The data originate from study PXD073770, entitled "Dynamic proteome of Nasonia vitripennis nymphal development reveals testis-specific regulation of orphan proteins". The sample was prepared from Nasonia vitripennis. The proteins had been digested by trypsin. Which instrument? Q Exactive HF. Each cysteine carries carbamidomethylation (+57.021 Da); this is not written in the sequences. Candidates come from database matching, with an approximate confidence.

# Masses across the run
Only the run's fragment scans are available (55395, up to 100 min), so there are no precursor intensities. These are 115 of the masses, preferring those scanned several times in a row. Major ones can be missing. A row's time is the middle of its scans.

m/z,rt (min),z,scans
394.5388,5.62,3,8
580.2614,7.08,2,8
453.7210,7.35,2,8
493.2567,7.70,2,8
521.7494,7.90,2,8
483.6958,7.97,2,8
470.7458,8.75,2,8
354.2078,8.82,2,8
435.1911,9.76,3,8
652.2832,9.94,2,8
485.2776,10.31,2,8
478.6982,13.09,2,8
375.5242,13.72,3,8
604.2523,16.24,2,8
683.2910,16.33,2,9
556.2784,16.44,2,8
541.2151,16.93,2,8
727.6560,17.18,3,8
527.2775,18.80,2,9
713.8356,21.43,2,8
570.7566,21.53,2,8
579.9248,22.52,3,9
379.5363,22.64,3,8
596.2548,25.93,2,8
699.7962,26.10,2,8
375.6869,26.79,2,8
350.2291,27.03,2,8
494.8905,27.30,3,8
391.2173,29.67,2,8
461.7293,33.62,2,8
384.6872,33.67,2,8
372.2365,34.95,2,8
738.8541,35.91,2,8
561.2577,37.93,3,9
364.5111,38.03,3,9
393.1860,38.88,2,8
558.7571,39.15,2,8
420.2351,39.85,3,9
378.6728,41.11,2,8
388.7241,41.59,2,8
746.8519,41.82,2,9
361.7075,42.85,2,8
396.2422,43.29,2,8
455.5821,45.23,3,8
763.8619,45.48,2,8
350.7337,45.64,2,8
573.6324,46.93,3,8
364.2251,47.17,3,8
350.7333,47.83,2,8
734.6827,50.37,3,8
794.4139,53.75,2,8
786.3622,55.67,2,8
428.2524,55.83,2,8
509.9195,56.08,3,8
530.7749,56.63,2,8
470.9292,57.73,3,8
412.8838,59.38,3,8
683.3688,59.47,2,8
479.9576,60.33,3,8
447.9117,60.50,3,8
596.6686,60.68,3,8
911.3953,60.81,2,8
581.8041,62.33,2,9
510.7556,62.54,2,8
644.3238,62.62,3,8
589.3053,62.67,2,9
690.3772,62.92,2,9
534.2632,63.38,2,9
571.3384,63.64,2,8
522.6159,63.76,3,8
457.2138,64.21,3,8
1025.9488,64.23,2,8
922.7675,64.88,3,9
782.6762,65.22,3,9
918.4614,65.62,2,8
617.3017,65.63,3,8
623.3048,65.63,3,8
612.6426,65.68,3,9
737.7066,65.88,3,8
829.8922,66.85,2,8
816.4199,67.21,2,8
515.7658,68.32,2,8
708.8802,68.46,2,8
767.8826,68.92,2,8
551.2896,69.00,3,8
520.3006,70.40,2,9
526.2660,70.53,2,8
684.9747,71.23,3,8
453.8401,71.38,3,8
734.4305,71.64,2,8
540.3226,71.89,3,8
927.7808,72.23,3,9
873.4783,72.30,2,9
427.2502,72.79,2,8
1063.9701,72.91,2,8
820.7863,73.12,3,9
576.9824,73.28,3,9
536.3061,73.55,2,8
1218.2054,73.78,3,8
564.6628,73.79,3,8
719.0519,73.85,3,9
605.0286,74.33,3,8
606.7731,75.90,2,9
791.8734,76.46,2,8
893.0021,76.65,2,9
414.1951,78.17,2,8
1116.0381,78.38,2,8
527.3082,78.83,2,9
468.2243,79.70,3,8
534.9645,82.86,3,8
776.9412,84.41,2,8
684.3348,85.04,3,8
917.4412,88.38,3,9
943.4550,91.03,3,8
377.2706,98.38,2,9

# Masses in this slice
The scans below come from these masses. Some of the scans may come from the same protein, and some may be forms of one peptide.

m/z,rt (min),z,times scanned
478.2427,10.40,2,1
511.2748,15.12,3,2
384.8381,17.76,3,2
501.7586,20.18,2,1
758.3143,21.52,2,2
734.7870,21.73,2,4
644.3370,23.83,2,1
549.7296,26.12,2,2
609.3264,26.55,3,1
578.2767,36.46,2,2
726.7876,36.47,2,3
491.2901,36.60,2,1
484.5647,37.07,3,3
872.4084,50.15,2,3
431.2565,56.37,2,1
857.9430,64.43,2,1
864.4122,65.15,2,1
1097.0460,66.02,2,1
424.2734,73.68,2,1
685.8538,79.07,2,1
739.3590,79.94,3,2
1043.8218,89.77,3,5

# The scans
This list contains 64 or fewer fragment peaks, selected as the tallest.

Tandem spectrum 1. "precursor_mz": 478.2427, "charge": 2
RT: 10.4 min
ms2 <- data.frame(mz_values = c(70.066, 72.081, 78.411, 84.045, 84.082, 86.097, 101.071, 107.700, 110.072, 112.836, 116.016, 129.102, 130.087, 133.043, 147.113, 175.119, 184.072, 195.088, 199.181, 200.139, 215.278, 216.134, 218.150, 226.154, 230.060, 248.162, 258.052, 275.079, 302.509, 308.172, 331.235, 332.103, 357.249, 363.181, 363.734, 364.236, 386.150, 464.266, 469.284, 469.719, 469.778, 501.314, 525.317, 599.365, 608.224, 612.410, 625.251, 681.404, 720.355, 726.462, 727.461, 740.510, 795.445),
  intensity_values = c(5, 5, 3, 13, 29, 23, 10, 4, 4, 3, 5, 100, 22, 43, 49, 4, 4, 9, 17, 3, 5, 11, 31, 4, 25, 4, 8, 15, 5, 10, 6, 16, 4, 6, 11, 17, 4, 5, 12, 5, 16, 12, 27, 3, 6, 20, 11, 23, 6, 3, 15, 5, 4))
Ranking:
1. CNGVGHIAK (prob. 0.99)
Annotated peaks:
  72.081 imm V
  84.082 imm K-NH3
  86.097 imm L/I
  110.072 imm H
  129.102 y1-H2O
  130.087 y1-NH3
  133.043 a1
  147.113 y1
  195.088 int. GH
  200.139 y2-H2O
  218.150 y2
  258.052 b2-NH3
  275.079 b2
  308.172 int. GHI
  331.235 y3
  332.103 b3
  525.317 y5
  608.224 b6-NH3
  625.251 b6
  681.404 y7
  795.445 y8

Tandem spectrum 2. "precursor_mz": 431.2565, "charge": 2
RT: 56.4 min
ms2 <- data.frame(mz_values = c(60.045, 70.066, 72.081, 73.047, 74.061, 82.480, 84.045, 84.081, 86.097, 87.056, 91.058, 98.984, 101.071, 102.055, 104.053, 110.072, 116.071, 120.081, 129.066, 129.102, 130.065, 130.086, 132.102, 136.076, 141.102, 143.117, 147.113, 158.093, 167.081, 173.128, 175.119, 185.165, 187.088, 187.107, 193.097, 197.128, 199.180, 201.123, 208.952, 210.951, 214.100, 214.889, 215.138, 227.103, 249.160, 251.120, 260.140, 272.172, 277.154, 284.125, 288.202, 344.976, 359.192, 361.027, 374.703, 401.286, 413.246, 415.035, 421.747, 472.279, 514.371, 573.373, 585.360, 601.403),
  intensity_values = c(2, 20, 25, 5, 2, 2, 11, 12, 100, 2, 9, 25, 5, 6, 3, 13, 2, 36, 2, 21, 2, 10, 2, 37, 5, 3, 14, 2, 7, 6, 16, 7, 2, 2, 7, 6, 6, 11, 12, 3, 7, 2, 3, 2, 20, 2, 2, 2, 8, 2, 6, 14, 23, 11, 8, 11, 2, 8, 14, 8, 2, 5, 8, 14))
Ranking:
1. LYLLPDK (prob. 0.95)
Annotated peaks:
  70.066 imm P
  84.081 imm K-NH3
  86.097 imm L/I
  129.102 y1-H2O
  130.086 y1-NH3
  136.076 imm Y
  147.113 y1
  249.160 a2
  277.154 b2
  359.192 y3
  472.279 y4
  585.360 y5

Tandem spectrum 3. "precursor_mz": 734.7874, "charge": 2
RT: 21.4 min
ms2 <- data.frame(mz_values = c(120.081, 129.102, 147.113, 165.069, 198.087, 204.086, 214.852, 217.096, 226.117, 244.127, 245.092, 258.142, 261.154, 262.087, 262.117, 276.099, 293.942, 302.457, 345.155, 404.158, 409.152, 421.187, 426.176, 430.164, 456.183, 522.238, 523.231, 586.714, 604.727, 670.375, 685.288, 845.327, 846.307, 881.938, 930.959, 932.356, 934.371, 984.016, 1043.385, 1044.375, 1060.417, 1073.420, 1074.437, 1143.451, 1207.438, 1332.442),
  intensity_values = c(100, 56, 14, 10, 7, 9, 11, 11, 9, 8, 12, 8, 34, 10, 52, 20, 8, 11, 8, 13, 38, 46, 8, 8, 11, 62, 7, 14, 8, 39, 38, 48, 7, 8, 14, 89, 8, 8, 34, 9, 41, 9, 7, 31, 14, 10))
Ranking:
1. FNM[Oxidation]QSCYTCNK (prob. 0.99)
Annotated peaks:
  120.081 imm F
  129.102 y1-H2O
  147.113 y1
  244.127 y2-NH3
  245.092 b2-NH3
  261.154 y2
  262.117 b2
  276.099 int. M[Oxidation]Q
  345.155 b3-CH4SO
  404.158 y3-NH3
  409.152 b3
  421.187 y3
  522.238 y4
  685.288 y5
  845.327 y6
  932.356 y7
  1043.385 y8-NH3
  1060.417 y8
  1143.451 y9-CH4SO
  1207.438 y9

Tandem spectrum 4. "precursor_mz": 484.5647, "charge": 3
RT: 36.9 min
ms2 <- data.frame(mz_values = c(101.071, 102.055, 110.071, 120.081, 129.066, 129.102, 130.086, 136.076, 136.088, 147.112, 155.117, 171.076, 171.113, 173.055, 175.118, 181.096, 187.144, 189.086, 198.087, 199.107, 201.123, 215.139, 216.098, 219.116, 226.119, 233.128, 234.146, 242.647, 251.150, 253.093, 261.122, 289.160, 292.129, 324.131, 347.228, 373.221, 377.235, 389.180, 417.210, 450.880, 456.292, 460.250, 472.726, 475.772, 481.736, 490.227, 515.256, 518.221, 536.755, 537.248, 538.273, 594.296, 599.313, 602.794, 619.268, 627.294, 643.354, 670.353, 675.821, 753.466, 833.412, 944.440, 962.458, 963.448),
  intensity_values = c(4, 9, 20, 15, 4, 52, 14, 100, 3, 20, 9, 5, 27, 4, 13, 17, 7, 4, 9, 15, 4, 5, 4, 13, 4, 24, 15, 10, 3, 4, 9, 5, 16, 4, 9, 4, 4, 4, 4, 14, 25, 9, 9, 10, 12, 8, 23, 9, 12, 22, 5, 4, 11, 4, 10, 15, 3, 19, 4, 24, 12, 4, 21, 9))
Ranking:
1. TPYQEYADHLSK (prob. 0.99)
Annotated peaks:
  101.071 imm Q
  102.055 imm E
  110.071 imm H
  129.102 y1-H2O
  130.086 y1-NH3
  136.076 imm Y
  147.112 y1
  171.113 a2
  181.096 b2-H2O
  199.107 b2
  201.123 int. LS
  233.128 int. PY-CO
  234.146 y2
  242.647 y4 2+
  251.150 int. HL
  253.093 int. DH
  261.122 int. PY
  292.129 int. YQ
  324.131 int. ADH
  347.228 y3
  389.180 int. PYQ
  417.210 y7 2+
  450.880 y11 3+
  472.726 y8-H2O 2+
  481.736 y8 2+
  490.227 b4
  518.221 int. PYQE
  536.755 y9-H2O 2+
  537.248 y9-NH3 2+
  599.313 y5
  619.268 b5
  627.294 y10 2+
  670.353 y6
  675.821 y11 2+
  833.412 y7
  944.440 y8-H2O
  962.458 y8

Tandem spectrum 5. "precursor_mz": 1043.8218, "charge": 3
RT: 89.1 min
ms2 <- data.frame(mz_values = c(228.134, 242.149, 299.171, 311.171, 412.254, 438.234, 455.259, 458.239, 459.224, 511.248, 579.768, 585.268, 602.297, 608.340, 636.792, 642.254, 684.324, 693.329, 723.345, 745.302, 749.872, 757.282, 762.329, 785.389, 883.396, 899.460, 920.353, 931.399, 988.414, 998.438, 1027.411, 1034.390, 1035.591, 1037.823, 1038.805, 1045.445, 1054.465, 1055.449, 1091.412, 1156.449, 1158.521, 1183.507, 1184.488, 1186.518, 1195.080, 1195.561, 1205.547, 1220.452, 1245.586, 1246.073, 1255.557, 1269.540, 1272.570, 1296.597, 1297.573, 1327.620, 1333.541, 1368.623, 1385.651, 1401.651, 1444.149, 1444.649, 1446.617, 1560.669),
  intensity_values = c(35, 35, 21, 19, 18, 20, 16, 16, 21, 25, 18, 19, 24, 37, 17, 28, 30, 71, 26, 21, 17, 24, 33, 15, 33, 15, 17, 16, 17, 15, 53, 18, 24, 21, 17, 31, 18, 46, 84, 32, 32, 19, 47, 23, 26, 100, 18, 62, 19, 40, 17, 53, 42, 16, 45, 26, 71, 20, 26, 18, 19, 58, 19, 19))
Ranking: unassigned

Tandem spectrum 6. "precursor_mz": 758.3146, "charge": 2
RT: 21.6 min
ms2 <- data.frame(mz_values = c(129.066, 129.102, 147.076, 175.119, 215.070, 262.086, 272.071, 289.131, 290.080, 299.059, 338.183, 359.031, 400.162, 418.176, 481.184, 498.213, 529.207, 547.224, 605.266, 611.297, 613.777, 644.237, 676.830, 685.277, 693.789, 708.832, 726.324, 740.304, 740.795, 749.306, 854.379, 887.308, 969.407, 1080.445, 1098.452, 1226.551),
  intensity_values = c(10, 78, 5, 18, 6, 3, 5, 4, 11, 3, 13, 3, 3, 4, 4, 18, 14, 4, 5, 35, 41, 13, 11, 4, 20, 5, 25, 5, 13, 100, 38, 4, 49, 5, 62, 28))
Ranking:
1. ECKEDQDLCYR (prob. 0.99)
Annotated peaks:
  175.119 y1
  262.086 a2
  272.071 b2-H2O
  289.131 int. CK
  290.080 b2
  338.183 y2
  400.162 b3-H2O
  418.176 b3
  481.184 y3-NH3
  498.213 y3
  529.207 b4-H2O
  547.224 b4
  605.266 y9-NH3 2+
  611.297 y4
  613.777 y9 2+
  644.237 b5-H2O
  685.277 y10-NH3 2+
  693.789 y10 2+
  726.324 y5
  749.306 parent-H2O 2+
  854.379 y6
  969.407 y7
  1080.445 y8-H2O
  1098.452 y8
  1226.551 y9

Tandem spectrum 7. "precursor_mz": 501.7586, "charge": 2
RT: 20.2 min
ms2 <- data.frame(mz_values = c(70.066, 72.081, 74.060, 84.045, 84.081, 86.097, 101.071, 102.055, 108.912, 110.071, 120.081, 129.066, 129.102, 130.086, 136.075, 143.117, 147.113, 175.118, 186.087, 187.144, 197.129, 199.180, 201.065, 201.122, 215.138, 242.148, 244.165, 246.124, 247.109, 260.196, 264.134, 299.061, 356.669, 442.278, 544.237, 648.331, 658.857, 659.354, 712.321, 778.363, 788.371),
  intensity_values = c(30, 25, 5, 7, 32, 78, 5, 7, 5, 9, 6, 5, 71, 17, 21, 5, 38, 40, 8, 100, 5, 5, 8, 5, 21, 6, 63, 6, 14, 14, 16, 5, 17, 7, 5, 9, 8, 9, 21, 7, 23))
Ranking:
1. TIDNTVDPK (prob. 0.90)
Annotated peaks:
  70.066 imm P
  72.081 imm V
  74.060 a1
  84.081 imm K-NH3
  86.097 imm L/I
  129.102 y1-H2O
  130.086 y1-NH3
  147.113 y1
  187.144 a2
  197.129 b2-H2O
  201.122 int. TV
  215.138 b2
  244.165 y2
  788.371 y7

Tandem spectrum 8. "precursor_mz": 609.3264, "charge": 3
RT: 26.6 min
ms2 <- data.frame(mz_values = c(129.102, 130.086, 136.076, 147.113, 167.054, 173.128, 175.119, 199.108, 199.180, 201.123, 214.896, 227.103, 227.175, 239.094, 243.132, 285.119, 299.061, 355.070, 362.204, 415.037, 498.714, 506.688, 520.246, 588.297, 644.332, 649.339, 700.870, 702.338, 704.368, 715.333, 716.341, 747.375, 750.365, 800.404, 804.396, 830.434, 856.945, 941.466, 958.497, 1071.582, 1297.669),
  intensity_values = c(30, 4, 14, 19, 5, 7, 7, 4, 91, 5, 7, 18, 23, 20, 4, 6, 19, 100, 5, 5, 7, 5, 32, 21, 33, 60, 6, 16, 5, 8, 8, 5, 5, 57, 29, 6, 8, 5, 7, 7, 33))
Ranking:
1. LISSQPEIQKNPETNK (prob. 0.99)
Annotated peaks:
  129.102 y1-H2O
  130.086 y1-NH3
  147.113 y1
  173.128 int. IS-CO
  199.108 int. PE-CO
  199.180 a2
  201.123 int. IS
  227.103 int. PE
  227.175 b2
  243.132 int. EI
  362.204 y3
  588.297 y5
  649.339 y11 2+
  702.338 y6
  704.368 y12-H2O 2+
  800.404 y14 2+
  830.434 y7
  856.945 y15 2+
  941.466 y8-NH3
  958.497 y8
  1071.582 y9
  1297.669 y11

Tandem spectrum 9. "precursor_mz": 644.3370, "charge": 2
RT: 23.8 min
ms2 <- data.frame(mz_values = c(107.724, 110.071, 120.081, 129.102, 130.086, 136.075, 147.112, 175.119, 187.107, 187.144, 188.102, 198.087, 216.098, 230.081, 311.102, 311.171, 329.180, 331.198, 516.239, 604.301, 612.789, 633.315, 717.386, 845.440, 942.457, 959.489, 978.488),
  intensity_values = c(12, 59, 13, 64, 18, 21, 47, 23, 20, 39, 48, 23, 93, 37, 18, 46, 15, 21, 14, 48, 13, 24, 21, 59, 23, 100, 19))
Ranking:
1. NTINGALNNTQK (prob. 0.99)
Annotated peaks:
  129.102 y1-H2O
  130.086 y1-NH3
  147.112 y1
  188.102 a2
  198.087 b2-H2O
  216.098 b2
  311.171 b3-H2O
  329.180 b3
  604.301 y5
  717.386 y6
  845.440 y8
  942.457 y9-NH3
  959.489 y9

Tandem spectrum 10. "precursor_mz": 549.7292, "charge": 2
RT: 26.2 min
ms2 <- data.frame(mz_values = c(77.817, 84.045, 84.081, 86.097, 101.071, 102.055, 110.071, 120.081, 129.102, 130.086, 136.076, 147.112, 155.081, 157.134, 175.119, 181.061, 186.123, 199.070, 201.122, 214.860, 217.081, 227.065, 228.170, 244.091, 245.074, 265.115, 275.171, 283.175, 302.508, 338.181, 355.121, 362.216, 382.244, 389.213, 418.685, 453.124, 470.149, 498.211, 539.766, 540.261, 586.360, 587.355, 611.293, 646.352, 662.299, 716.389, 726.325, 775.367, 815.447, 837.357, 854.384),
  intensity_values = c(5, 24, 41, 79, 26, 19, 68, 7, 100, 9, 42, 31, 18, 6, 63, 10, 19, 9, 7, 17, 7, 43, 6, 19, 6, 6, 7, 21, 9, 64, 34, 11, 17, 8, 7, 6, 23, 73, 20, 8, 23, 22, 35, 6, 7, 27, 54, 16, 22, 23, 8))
Compared with scan 6, the neutral mass is about 417.17 Da lighter. Shared peaks include that scan's y1, y2, y3, y4, y5 and y6.
Ranking:
1. EDQDLCYR (prob. 0.99)
Annotated peaks:
  84.045 imm E-H2O
  86.097 imm L/I
  101.071 imm Q
  102.055 a1
  136.076 imm Y
  175.119 y1
  217.081 a2
  227.065 b2-H2O
  244.091 int. DQ
  245.074 b2
  338.181 y2
  355.121 b3-H2O
  418.685 y6-H2O 2+
  470.149 b4-H2O
  498.211 y3
  611.293 y4
  726.325 y5
  837.357 y6-NH3
  854.384 y6

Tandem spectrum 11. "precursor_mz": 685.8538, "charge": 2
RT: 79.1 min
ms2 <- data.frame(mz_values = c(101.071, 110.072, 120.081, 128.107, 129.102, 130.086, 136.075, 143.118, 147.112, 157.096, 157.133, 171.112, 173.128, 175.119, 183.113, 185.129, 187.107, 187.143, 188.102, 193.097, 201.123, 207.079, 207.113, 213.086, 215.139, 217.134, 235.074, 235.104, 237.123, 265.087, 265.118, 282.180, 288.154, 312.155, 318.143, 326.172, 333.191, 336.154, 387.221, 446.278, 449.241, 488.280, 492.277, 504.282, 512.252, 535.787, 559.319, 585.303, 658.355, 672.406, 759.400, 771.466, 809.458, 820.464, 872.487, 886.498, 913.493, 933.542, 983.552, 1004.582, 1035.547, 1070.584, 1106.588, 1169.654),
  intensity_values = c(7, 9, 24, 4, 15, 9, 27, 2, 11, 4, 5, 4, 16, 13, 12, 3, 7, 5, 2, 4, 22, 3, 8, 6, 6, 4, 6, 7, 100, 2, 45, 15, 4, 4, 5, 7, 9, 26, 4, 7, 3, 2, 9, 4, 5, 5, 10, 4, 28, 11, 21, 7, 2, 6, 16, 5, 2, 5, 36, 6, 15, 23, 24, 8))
Ranking:
1. TYAYLTPDLWK (prob. 0.99)
Annotated peaks:
  129.102 y1-H2O
  130.086 y1-NH3
  136.075 imm Y
  147.112 y1
  187.143 int. LT-CO
  213.086 int. PD
  215.139 int. LT
  237.123 a2
  265.118 b2
  318.143 b3-H2O
  326.172 int. PDL
  333.191 y2
  336.154 b3
  446.278 y3
  449.241 int. AYLT
  512.252 int. PDLW
  658.355 y5
  759.400 y6
  872.487 y7
  1035.547 y8
  1106.588 y9
Likely interfering peptide: VTVSPDVLAALER, 2+, precursor 685.39. Ions: y1 175.119, b2 201.123, b4 387.221, y4 488.280, y5 559.319, y6 672.406, y7 771.466, y8 886.498, y9 983.552, y10 1070.584, y11 1169.654

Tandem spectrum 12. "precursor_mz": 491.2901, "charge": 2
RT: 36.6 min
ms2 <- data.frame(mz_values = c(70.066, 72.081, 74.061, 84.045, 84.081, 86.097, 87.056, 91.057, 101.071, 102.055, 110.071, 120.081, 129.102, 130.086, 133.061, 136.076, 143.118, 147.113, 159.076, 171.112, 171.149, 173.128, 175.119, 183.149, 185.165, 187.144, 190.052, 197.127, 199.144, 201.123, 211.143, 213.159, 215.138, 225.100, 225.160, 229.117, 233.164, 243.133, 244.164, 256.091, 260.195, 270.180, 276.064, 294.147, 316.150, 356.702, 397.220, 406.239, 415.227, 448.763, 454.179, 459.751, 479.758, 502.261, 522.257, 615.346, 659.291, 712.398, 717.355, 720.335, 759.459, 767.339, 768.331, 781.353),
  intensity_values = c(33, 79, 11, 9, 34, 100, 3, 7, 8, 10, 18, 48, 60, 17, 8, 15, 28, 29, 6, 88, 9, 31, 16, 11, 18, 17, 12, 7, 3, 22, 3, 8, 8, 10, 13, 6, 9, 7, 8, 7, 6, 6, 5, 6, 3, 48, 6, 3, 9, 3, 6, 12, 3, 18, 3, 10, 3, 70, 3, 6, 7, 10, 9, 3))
Ranking:
1. VAVPLSGPGGK (prob. 0.99)
Annotated peaks:
  70.066 imm P
  72.081 imm V
  84.081 imm K-NH3
  86.097 imm L/I
  129.102 y1-H2O
  130.086 y1-NH3
  143.118 a2
  147.113 y1
  171.112 b2
  173.128 int. LS-CO
  183.149 int. PL-CO
  197.127 int. VP
  201.123 int. LS
  211.143 int. PL
  270.180 b3
  356.702 y8 2+
  406.239 y9 2+
  415.227 y5
  502.261 y6
  615.346 y7
  712.398 y8

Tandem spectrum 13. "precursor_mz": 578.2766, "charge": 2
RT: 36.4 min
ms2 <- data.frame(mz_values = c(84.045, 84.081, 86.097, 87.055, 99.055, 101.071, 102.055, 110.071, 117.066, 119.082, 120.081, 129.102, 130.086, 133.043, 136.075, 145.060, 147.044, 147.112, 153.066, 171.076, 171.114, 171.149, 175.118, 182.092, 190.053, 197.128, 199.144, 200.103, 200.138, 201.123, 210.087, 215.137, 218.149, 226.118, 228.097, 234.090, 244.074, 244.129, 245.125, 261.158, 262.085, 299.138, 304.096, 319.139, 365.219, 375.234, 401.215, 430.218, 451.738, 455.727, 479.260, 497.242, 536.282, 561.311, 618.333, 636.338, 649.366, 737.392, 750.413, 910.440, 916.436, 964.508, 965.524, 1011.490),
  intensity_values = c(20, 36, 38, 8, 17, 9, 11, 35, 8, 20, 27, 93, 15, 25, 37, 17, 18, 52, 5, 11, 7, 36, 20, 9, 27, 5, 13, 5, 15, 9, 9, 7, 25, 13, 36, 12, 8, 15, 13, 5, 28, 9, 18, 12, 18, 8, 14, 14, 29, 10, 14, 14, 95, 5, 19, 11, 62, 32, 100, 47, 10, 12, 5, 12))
Ranking:
1. GSTCTLGNFAK (prob. 0.99)
Annotated peaks:
  84.081 imm K-NH3
  86.097 imm L/I
  87.055 imm N
  117.066 a2
  120.081 imm F
  129.102 y1-H2O
  130.086 y1-NH3
  133.043 imm C(cam)
  145.060 b2
  147.112 y1
  171.114 int. LG
  197.128 int. TL-H2O
  200.138 y2-H2O
  201.123 y2-NH3
  215.137 int. TL
  218.149 y2
  228.097 b3-H2O
  234.090 int. TC-CO
  244.074 int. TC-H2O
  262.085 int. TC
  319.139 int. GNF
  365.219 y3
  455.727 y8 2+
  479.260 y4
  497.242 y9-H2O 2+
  536.282 y5
  649.366 y6
  750.413 y7
  910.440 y8
  1011.490 y9

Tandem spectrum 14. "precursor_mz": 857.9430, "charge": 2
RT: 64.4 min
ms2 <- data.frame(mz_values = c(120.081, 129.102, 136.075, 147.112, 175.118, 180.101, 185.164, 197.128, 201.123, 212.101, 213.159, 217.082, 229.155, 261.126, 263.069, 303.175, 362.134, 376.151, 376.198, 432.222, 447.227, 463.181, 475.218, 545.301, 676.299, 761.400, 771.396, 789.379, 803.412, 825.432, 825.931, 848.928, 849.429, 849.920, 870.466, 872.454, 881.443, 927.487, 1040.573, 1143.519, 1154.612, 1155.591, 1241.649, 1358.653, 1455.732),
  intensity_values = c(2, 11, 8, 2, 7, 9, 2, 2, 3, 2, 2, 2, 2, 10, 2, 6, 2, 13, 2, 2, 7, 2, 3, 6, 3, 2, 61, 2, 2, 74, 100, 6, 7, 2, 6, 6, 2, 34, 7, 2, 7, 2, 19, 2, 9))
Ranking: unidentified
Several fragments fit a peptide of similar m/z: LM[Oxidation]DVSNLGVPEIEQR, 2+, precursor 858.44. Ions: y1 175.118, b2 261.126, y2 303.175, b3 376.151, y3 432.222, b4 475.218, y4 545.301, b6 676.299, y6 771.396, b7 789.379, y7 870.466, y8 927.487, y9 1040.573, y10 1154.612, y11 1241.649

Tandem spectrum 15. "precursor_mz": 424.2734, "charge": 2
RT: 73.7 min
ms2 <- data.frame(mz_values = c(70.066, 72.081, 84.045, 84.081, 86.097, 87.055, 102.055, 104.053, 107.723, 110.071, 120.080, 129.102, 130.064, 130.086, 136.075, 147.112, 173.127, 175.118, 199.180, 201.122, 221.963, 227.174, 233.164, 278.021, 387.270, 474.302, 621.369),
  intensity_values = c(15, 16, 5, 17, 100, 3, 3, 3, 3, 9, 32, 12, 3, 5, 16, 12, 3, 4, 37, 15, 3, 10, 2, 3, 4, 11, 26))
Ranking:
1. LLFSLVR (prob. 0.65)
2. another sequence or form (prob. 0.35)
Annotated peaks:
  72.081 imm V
  86.097 imm L/I
  120.080 imm F
  173.127 int. SL-CO
  175.118 y1
  199.180 a2
  201.122 int. SL
  227.174 b2
  387.270 y3
  474.302 y4
  621.369 y5

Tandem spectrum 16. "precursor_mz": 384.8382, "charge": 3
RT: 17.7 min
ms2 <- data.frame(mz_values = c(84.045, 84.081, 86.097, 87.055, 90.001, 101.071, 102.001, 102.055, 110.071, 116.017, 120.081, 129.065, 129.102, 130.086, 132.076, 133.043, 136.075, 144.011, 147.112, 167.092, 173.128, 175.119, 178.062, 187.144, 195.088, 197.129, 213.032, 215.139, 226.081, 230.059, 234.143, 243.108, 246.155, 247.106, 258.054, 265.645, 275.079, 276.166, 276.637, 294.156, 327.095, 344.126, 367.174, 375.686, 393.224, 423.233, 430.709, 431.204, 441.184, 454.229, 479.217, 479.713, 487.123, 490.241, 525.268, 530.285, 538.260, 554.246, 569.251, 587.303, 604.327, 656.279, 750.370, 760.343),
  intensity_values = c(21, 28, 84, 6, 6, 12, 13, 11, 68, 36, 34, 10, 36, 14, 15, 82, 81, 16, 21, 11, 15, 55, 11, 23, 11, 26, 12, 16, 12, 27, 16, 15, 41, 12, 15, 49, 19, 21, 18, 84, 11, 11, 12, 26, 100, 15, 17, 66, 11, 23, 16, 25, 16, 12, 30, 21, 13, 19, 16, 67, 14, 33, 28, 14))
Ranking:
1. CNQYGHFAR (prob. 0.99)
Annotated peaks:
  84.045 imm Q-NH3
  87.055 imm N
  101.071 imm Q
  110.071 imm H
  120.081 imm F
  133.043 a1
  136.075 imm Y
  167.092 int. GH-CO
  175.119 y1
  195.088 int. GH
  243.108 int. NQ
  246.155 y2
  258.054 b2-NH3
  265.645 y4 2+
  275.079 b2
  294.156 y5 2+
  367.174 y6-NH3 2+
  375.686 y6 2+
  393.224 y3
  431.204 y7-NH3 2+
  530.285 y4
  587.303 y5
  750.370 y6

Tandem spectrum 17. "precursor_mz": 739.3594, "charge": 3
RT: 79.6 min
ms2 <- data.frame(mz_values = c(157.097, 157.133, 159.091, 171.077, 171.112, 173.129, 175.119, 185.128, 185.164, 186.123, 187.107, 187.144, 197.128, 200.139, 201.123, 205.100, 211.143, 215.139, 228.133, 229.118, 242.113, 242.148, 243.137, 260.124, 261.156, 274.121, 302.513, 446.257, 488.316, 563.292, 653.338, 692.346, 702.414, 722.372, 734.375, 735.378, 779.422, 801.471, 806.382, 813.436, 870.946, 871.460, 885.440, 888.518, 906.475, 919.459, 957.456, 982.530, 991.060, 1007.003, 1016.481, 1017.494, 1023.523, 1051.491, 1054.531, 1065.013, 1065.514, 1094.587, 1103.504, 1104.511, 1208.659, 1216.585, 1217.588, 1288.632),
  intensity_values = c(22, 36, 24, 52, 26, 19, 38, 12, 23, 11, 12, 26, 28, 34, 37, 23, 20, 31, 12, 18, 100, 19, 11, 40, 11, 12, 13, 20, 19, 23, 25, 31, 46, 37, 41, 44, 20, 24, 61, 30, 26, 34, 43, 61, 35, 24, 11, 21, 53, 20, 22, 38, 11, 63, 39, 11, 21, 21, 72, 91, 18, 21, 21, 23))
Ranking: no reliable match

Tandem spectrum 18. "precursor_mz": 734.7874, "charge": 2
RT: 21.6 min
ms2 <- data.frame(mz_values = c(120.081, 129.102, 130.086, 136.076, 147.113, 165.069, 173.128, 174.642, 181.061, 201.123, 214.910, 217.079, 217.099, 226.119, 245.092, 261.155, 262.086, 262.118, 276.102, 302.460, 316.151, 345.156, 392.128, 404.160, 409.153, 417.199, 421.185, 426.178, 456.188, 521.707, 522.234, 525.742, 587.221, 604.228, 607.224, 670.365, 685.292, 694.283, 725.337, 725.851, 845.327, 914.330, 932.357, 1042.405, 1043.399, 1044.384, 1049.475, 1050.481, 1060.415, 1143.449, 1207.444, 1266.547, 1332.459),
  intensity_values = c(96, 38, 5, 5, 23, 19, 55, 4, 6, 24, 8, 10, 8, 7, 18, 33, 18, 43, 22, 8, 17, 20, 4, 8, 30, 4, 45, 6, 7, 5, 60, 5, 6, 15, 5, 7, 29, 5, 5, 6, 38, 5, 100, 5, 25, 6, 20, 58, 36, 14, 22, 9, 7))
Same precursor as scan 3 and at about the same time. The peaks in common include scan 3's y2, y3, y4, y5, y6, y7, y8 and y9.
Ranking:
1. FNM[Oxidation]QSCYTCNK (prob. 0.99)
Annotated peaks:
  120.081 imm F
  129.102 y1-H2O
  130.086 y1-NH3
  136.076 imm Y
  147.113 y1
  245.092 b2-NH3
  261.155 y2
  262.086 int. NM[Oxidation]
  262.118 b2
  276.102 int. M[Oxidation]Q
  345.156 b3-CH4SO
  392.128 b3-NH3
  404.160 y3-NH3
  409.153 b3
  421.185 y3
  521.707 y8-H2O 2+
  522.234 y4
  604.228 y9 2+
  685.292 y5
  845.327 y6
  932.357 y7
  1042.405 y8-H2O
  1043.399 y8-NH3
  1060.415 y8
  1143.449 y9-CH4SO
  1207.444 y9

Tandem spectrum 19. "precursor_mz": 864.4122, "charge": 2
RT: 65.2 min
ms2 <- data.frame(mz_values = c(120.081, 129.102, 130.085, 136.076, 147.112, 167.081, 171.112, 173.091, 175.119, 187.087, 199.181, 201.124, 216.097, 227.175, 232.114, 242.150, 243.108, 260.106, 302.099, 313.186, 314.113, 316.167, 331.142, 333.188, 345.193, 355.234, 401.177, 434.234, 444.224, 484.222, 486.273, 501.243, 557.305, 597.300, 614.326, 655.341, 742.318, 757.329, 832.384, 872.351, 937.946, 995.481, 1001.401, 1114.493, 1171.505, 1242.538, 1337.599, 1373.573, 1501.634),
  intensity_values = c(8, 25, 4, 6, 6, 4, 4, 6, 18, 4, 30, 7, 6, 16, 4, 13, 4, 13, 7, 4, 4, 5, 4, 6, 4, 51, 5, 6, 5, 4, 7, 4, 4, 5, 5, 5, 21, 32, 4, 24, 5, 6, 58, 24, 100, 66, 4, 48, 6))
Ranking:
1. LLQMAGIEDCYTSAR (prob. 0.99)
Annotated peaks:
  136.076 imm Y
  171.112 int. GI
  175.119 y1
  199.181 a2
  227.175 b2
  242.150 int. LQ
  260.106 int. QM
  331.142 int. QMA
  333.188 y3
  355.234 b3
  434.234 y4
  444.224 int. LQMA
  486.273 b4
  557.305 b5
  597.300 y5
  614.326 b6
  742.318 y13-H2O 2+
  757.329 y6
  872.351 y7
  1001.401 y8
  1114.493 y9
  1171.505 y10
  1242.538 y11
  1373.573 y12
  1501.634 y13

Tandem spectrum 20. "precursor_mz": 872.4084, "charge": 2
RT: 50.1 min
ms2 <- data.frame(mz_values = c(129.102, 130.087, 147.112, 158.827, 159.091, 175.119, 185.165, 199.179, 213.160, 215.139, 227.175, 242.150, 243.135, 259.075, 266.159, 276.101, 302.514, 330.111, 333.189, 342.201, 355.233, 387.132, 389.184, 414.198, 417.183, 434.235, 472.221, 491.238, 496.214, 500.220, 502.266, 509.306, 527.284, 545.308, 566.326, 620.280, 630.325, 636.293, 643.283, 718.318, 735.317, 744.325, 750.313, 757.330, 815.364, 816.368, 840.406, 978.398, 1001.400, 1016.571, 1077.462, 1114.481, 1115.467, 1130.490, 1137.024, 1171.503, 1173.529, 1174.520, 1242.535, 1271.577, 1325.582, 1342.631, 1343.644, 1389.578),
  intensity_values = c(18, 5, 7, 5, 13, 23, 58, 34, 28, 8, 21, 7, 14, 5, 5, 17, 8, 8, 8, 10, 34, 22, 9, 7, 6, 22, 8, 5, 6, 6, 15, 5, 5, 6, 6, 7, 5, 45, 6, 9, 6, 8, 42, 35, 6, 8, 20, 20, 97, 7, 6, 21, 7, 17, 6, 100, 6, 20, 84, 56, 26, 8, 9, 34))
Compared with scan 19, this peptide measures about 15.99 Da heavier. Recurring here: scan 19's y1, y3, y4, y6, y8, y9, y10 and y11. Shifted by that mass: scan 19's b4 to 502.266, b6 to 630.325, y12 to 1389.578.
Ranking:
1. LLQM[Oxidation]AGIEDCYTSAR (prob. 0.99)
Annotated peaks:
  175.119 y1
  199.179 a2
  215.139 int. IE-CO
  227.175 b2
  242.150 int. LQ
  243.135 int. IE
  276.101 int. QM[Oxidation]
  333.189 y3
  355.233 b3
  389.184 int. LQM[Oxidation]
  434.235 y4
  502.266 b4
  509.306 b5-CH4SO
  566.326 b6-CH4SO
  630.325 b6
  750.313 y13-H2O 2+
  757.330 y6
  840.406 parent-CH4SO 2+
  1001.400 y8
  1114.481 y9
  1130.490 b10-NH3
  1171.503 y10
  1242.535 y11
  1325.582 y12-CH4SO
  1389.578 y12

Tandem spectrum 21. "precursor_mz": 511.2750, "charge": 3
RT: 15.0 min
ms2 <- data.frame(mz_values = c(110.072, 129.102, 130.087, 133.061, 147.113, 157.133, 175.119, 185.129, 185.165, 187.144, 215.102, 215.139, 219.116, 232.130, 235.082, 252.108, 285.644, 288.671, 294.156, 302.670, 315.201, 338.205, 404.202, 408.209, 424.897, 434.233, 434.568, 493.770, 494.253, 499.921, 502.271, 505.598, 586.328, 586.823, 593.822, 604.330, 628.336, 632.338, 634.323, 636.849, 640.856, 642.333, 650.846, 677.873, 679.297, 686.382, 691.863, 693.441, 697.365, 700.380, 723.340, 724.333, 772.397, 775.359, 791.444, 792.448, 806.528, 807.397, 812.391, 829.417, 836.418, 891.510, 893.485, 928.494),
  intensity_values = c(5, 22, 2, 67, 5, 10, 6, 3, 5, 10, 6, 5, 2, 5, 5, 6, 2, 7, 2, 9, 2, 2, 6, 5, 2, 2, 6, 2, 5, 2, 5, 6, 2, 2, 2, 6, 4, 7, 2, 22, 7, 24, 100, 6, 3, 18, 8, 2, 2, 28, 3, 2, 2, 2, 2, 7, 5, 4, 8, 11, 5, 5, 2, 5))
Ranking:
1. NHRPVVGSRPAEVN (prob. 0.99)
Annotated peaks:
  110.072 imm H
  133.061 y1
  215.102 y2-NH3
  232.130 y2
  235.082 b2-NH3
  252.108 b2
  294.156 b5-NH3 2+
  302.670 b5 2+
  408.209 b3
  493.770 b9-NH3 2+
  505.598 parent-NH3 3+
  586.328 b11 2+
  604.330 b5
  632.338 y12-NH3 2+
  640.856 y12 2+
  642.333 b12-NH3 2+
  650.846 b12 2+
  691.863 b13-NH3 2+
  700.380 b13 2+
  772.397 y7
  812.391 y8-NH3
  829.417 y8
  928.494 y9

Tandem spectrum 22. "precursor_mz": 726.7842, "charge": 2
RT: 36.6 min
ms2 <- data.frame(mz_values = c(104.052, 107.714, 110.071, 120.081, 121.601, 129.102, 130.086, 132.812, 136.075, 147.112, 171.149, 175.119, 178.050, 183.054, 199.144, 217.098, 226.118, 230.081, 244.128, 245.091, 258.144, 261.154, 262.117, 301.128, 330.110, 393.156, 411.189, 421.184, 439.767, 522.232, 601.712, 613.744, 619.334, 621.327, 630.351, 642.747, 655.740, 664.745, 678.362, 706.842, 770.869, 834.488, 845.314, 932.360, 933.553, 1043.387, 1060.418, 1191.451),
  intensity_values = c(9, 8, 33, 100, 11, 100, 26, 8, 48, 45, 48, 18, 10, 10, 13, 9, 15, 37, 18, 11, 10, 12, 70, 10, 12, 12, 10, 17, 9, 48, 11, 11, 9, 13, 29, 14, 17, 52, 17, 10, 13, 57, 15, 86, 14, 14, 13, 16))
Compared with scan 3, the neutral mass is about 16.01 Da lighter. Shared peaks include scan 3's b2, y1, y2, y3, y4, y6, y7 and y8. Moved by the same mass: scan 3's b3 to 393.156, y9 to 1191.451.
Ranking:
1. FNMQSCYTCNK (prob. 0.90)
Annotated peaks:
  104.052 imm M
  120.081 imm F
  129.102 y1-H2O
  130.086 y1-NH3
  136.075 imm Y
  147.112 y1
  244.128 y2-NH3
  245.091 b2-NH3
  261.154 y2
  262.117 b2
  393.156 b3
  421.184 y3
  522.232 y4
  845.314 y6
  932.360 y7
  1043.387 y8-NH3
  1060.418 y8
  1191.451 y9

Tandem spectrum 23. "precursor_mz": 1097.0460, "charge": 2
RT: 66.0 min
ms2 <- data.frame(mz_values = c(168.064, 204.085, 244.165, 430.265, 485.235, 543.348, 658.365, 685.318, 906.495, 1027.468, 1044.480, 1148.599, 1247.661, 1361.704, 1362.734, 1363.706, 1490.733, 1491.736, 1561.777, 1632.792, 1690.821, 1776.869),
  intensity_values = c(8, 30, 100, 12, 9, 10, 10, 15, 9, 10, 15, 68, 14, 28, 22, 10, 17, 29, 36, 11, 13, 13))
Ranking:
1. LSNTSGAAENVGNATFDISVPK with an M+1 precursor (prob. 0.99)
Annotated peaks:
  244.165 y2
  430.265 y4
  485.235 b5-H2O
  543.348 y5
  658.365 y6
  685.318 b8-NH3
  906.495 y8
  1027.468 b11-NH3
  1044.480 b11
  1148.599 y11
  1247.661 y12
  1361.704 y13
  1490.733 y14
  1491.736 y14 isotope
  1561.777 y15
  1632.792 y16
  1776.869 y18

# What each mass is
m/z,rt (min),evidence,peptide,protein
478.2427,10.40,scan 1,CNGVGHIAK,CCHC-type domain-containing protein (K7IM87)
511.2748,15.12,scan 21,NHRPVVGSRPAEVN,Small ribosomal subunit protein uS5 (A0A7M7G622)
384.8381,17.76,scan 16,CNQYGHFAR,CCHC-type domain-containing protein (K7IM87)
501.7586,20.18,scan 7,TIDNTVDPK,Extended synaptotagmin-2 (A0A7M7IN61)
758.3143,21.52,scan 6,ECKEDQDLCYR,CCHC-type domain-containing protein (K7IM87)
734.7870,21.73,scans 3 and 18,FNM[Oxidation]QSCYTCNK,CCHC-type domain-containing protein (K7IM87)
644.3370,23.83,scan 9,NTINGALNNTQK,FGFR1 oncogene partner (FOP) N-terminal dimerisation domain-containing protein (A0A7M6UEZ0)
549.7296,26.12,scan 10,EDQDLCYR,CCHC-type domain-containing protein (K7IM87)
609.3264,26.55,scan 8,LISSQPEIQKNPETNK,FGFR1 oncogene partner (FOP) N-terminal dimerisation domain-containing protein (A0A7M6UEZ0)
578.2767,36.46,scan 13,GSTCTLGNFAK,Small ribosomal subunit protein uS5 (A0A7M7G622)
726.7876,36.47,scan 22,FNMQSCYTCNK,CCHC-type domain-containing protein (K7IM87)
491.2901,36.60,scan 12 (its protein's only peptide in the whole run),VAVPLSGPGGK,Coronin (A0A7M7HA28) (rests on one peptide)
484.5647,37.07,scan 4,TPYQEYADHLSK,Small ribosomal subunit protein uS5 (A0A7M7G622)
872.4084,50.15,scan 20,LLQM[Oxidation]AGIEDCYTSAR,Small ribosomal subunit protein uS5 (A0A7M7G622)
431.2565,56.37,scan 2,LYLLPDK,Extended synaptotagmin-2 (A0A7M7IN61)
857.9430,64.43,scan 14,no label,-
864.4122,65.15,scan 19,LLQMAGIEDCYTSAR,Small ribosomal subunit protein uS5 (A0A7M7G622)
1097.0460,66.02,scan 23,LSNTSGAAENVGNATFDISVPK with an M+1 precursor,FGFR1 oncogene partner (FOP) N-terminal dimerisation domain-containing protein (A0A7M6UEZ0)
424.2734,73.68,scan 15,LLFSLVR (uncertain),"FGFR1 oncogene partner (FOP) N-terminal dimerisation domain-containing protein (A0A7M6UEZ0), if the peptide is right"
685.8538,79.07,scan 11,TYAYLTPDLWK,Small ribosomal subunit protein uS5 (A0A7M7G622)
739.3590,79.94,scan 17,no label,-
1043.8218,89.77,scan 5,no label,-

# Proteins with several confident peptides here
- Scans 1, 3, 6, 10, 16, 18 and 22: 5 peptides of CCHC-type domain-containing protein (100114151, K7IM87). These scans cover residues 49-77 and 110-120 of its 155 residues.
- Scans 2 and 7: 2 peptides of Extended synaptotagmin-2 (A0A7M7IN61). These scans cover residues 372-380 and 759-765 of its 848 residues.
- Scans 4, 11, 13, 19, 20 and 21: 5 peptides of Small ribosomal subunit protein uS5 (100115790, A0A7M7G622). These scans cover residues 202-227, 236-246 and 253-278 of its 278 residues.
- Scans 8, 9 and 23: 3 peptides of FGFR1 oncogene partner (FOP) N-terminal dimerisation domain-containing protein (A0A7M6UEZ0). These scans cover residues 129-140, 148-169 and 269-284 of its 462 residues. Scan 15 may belong here too.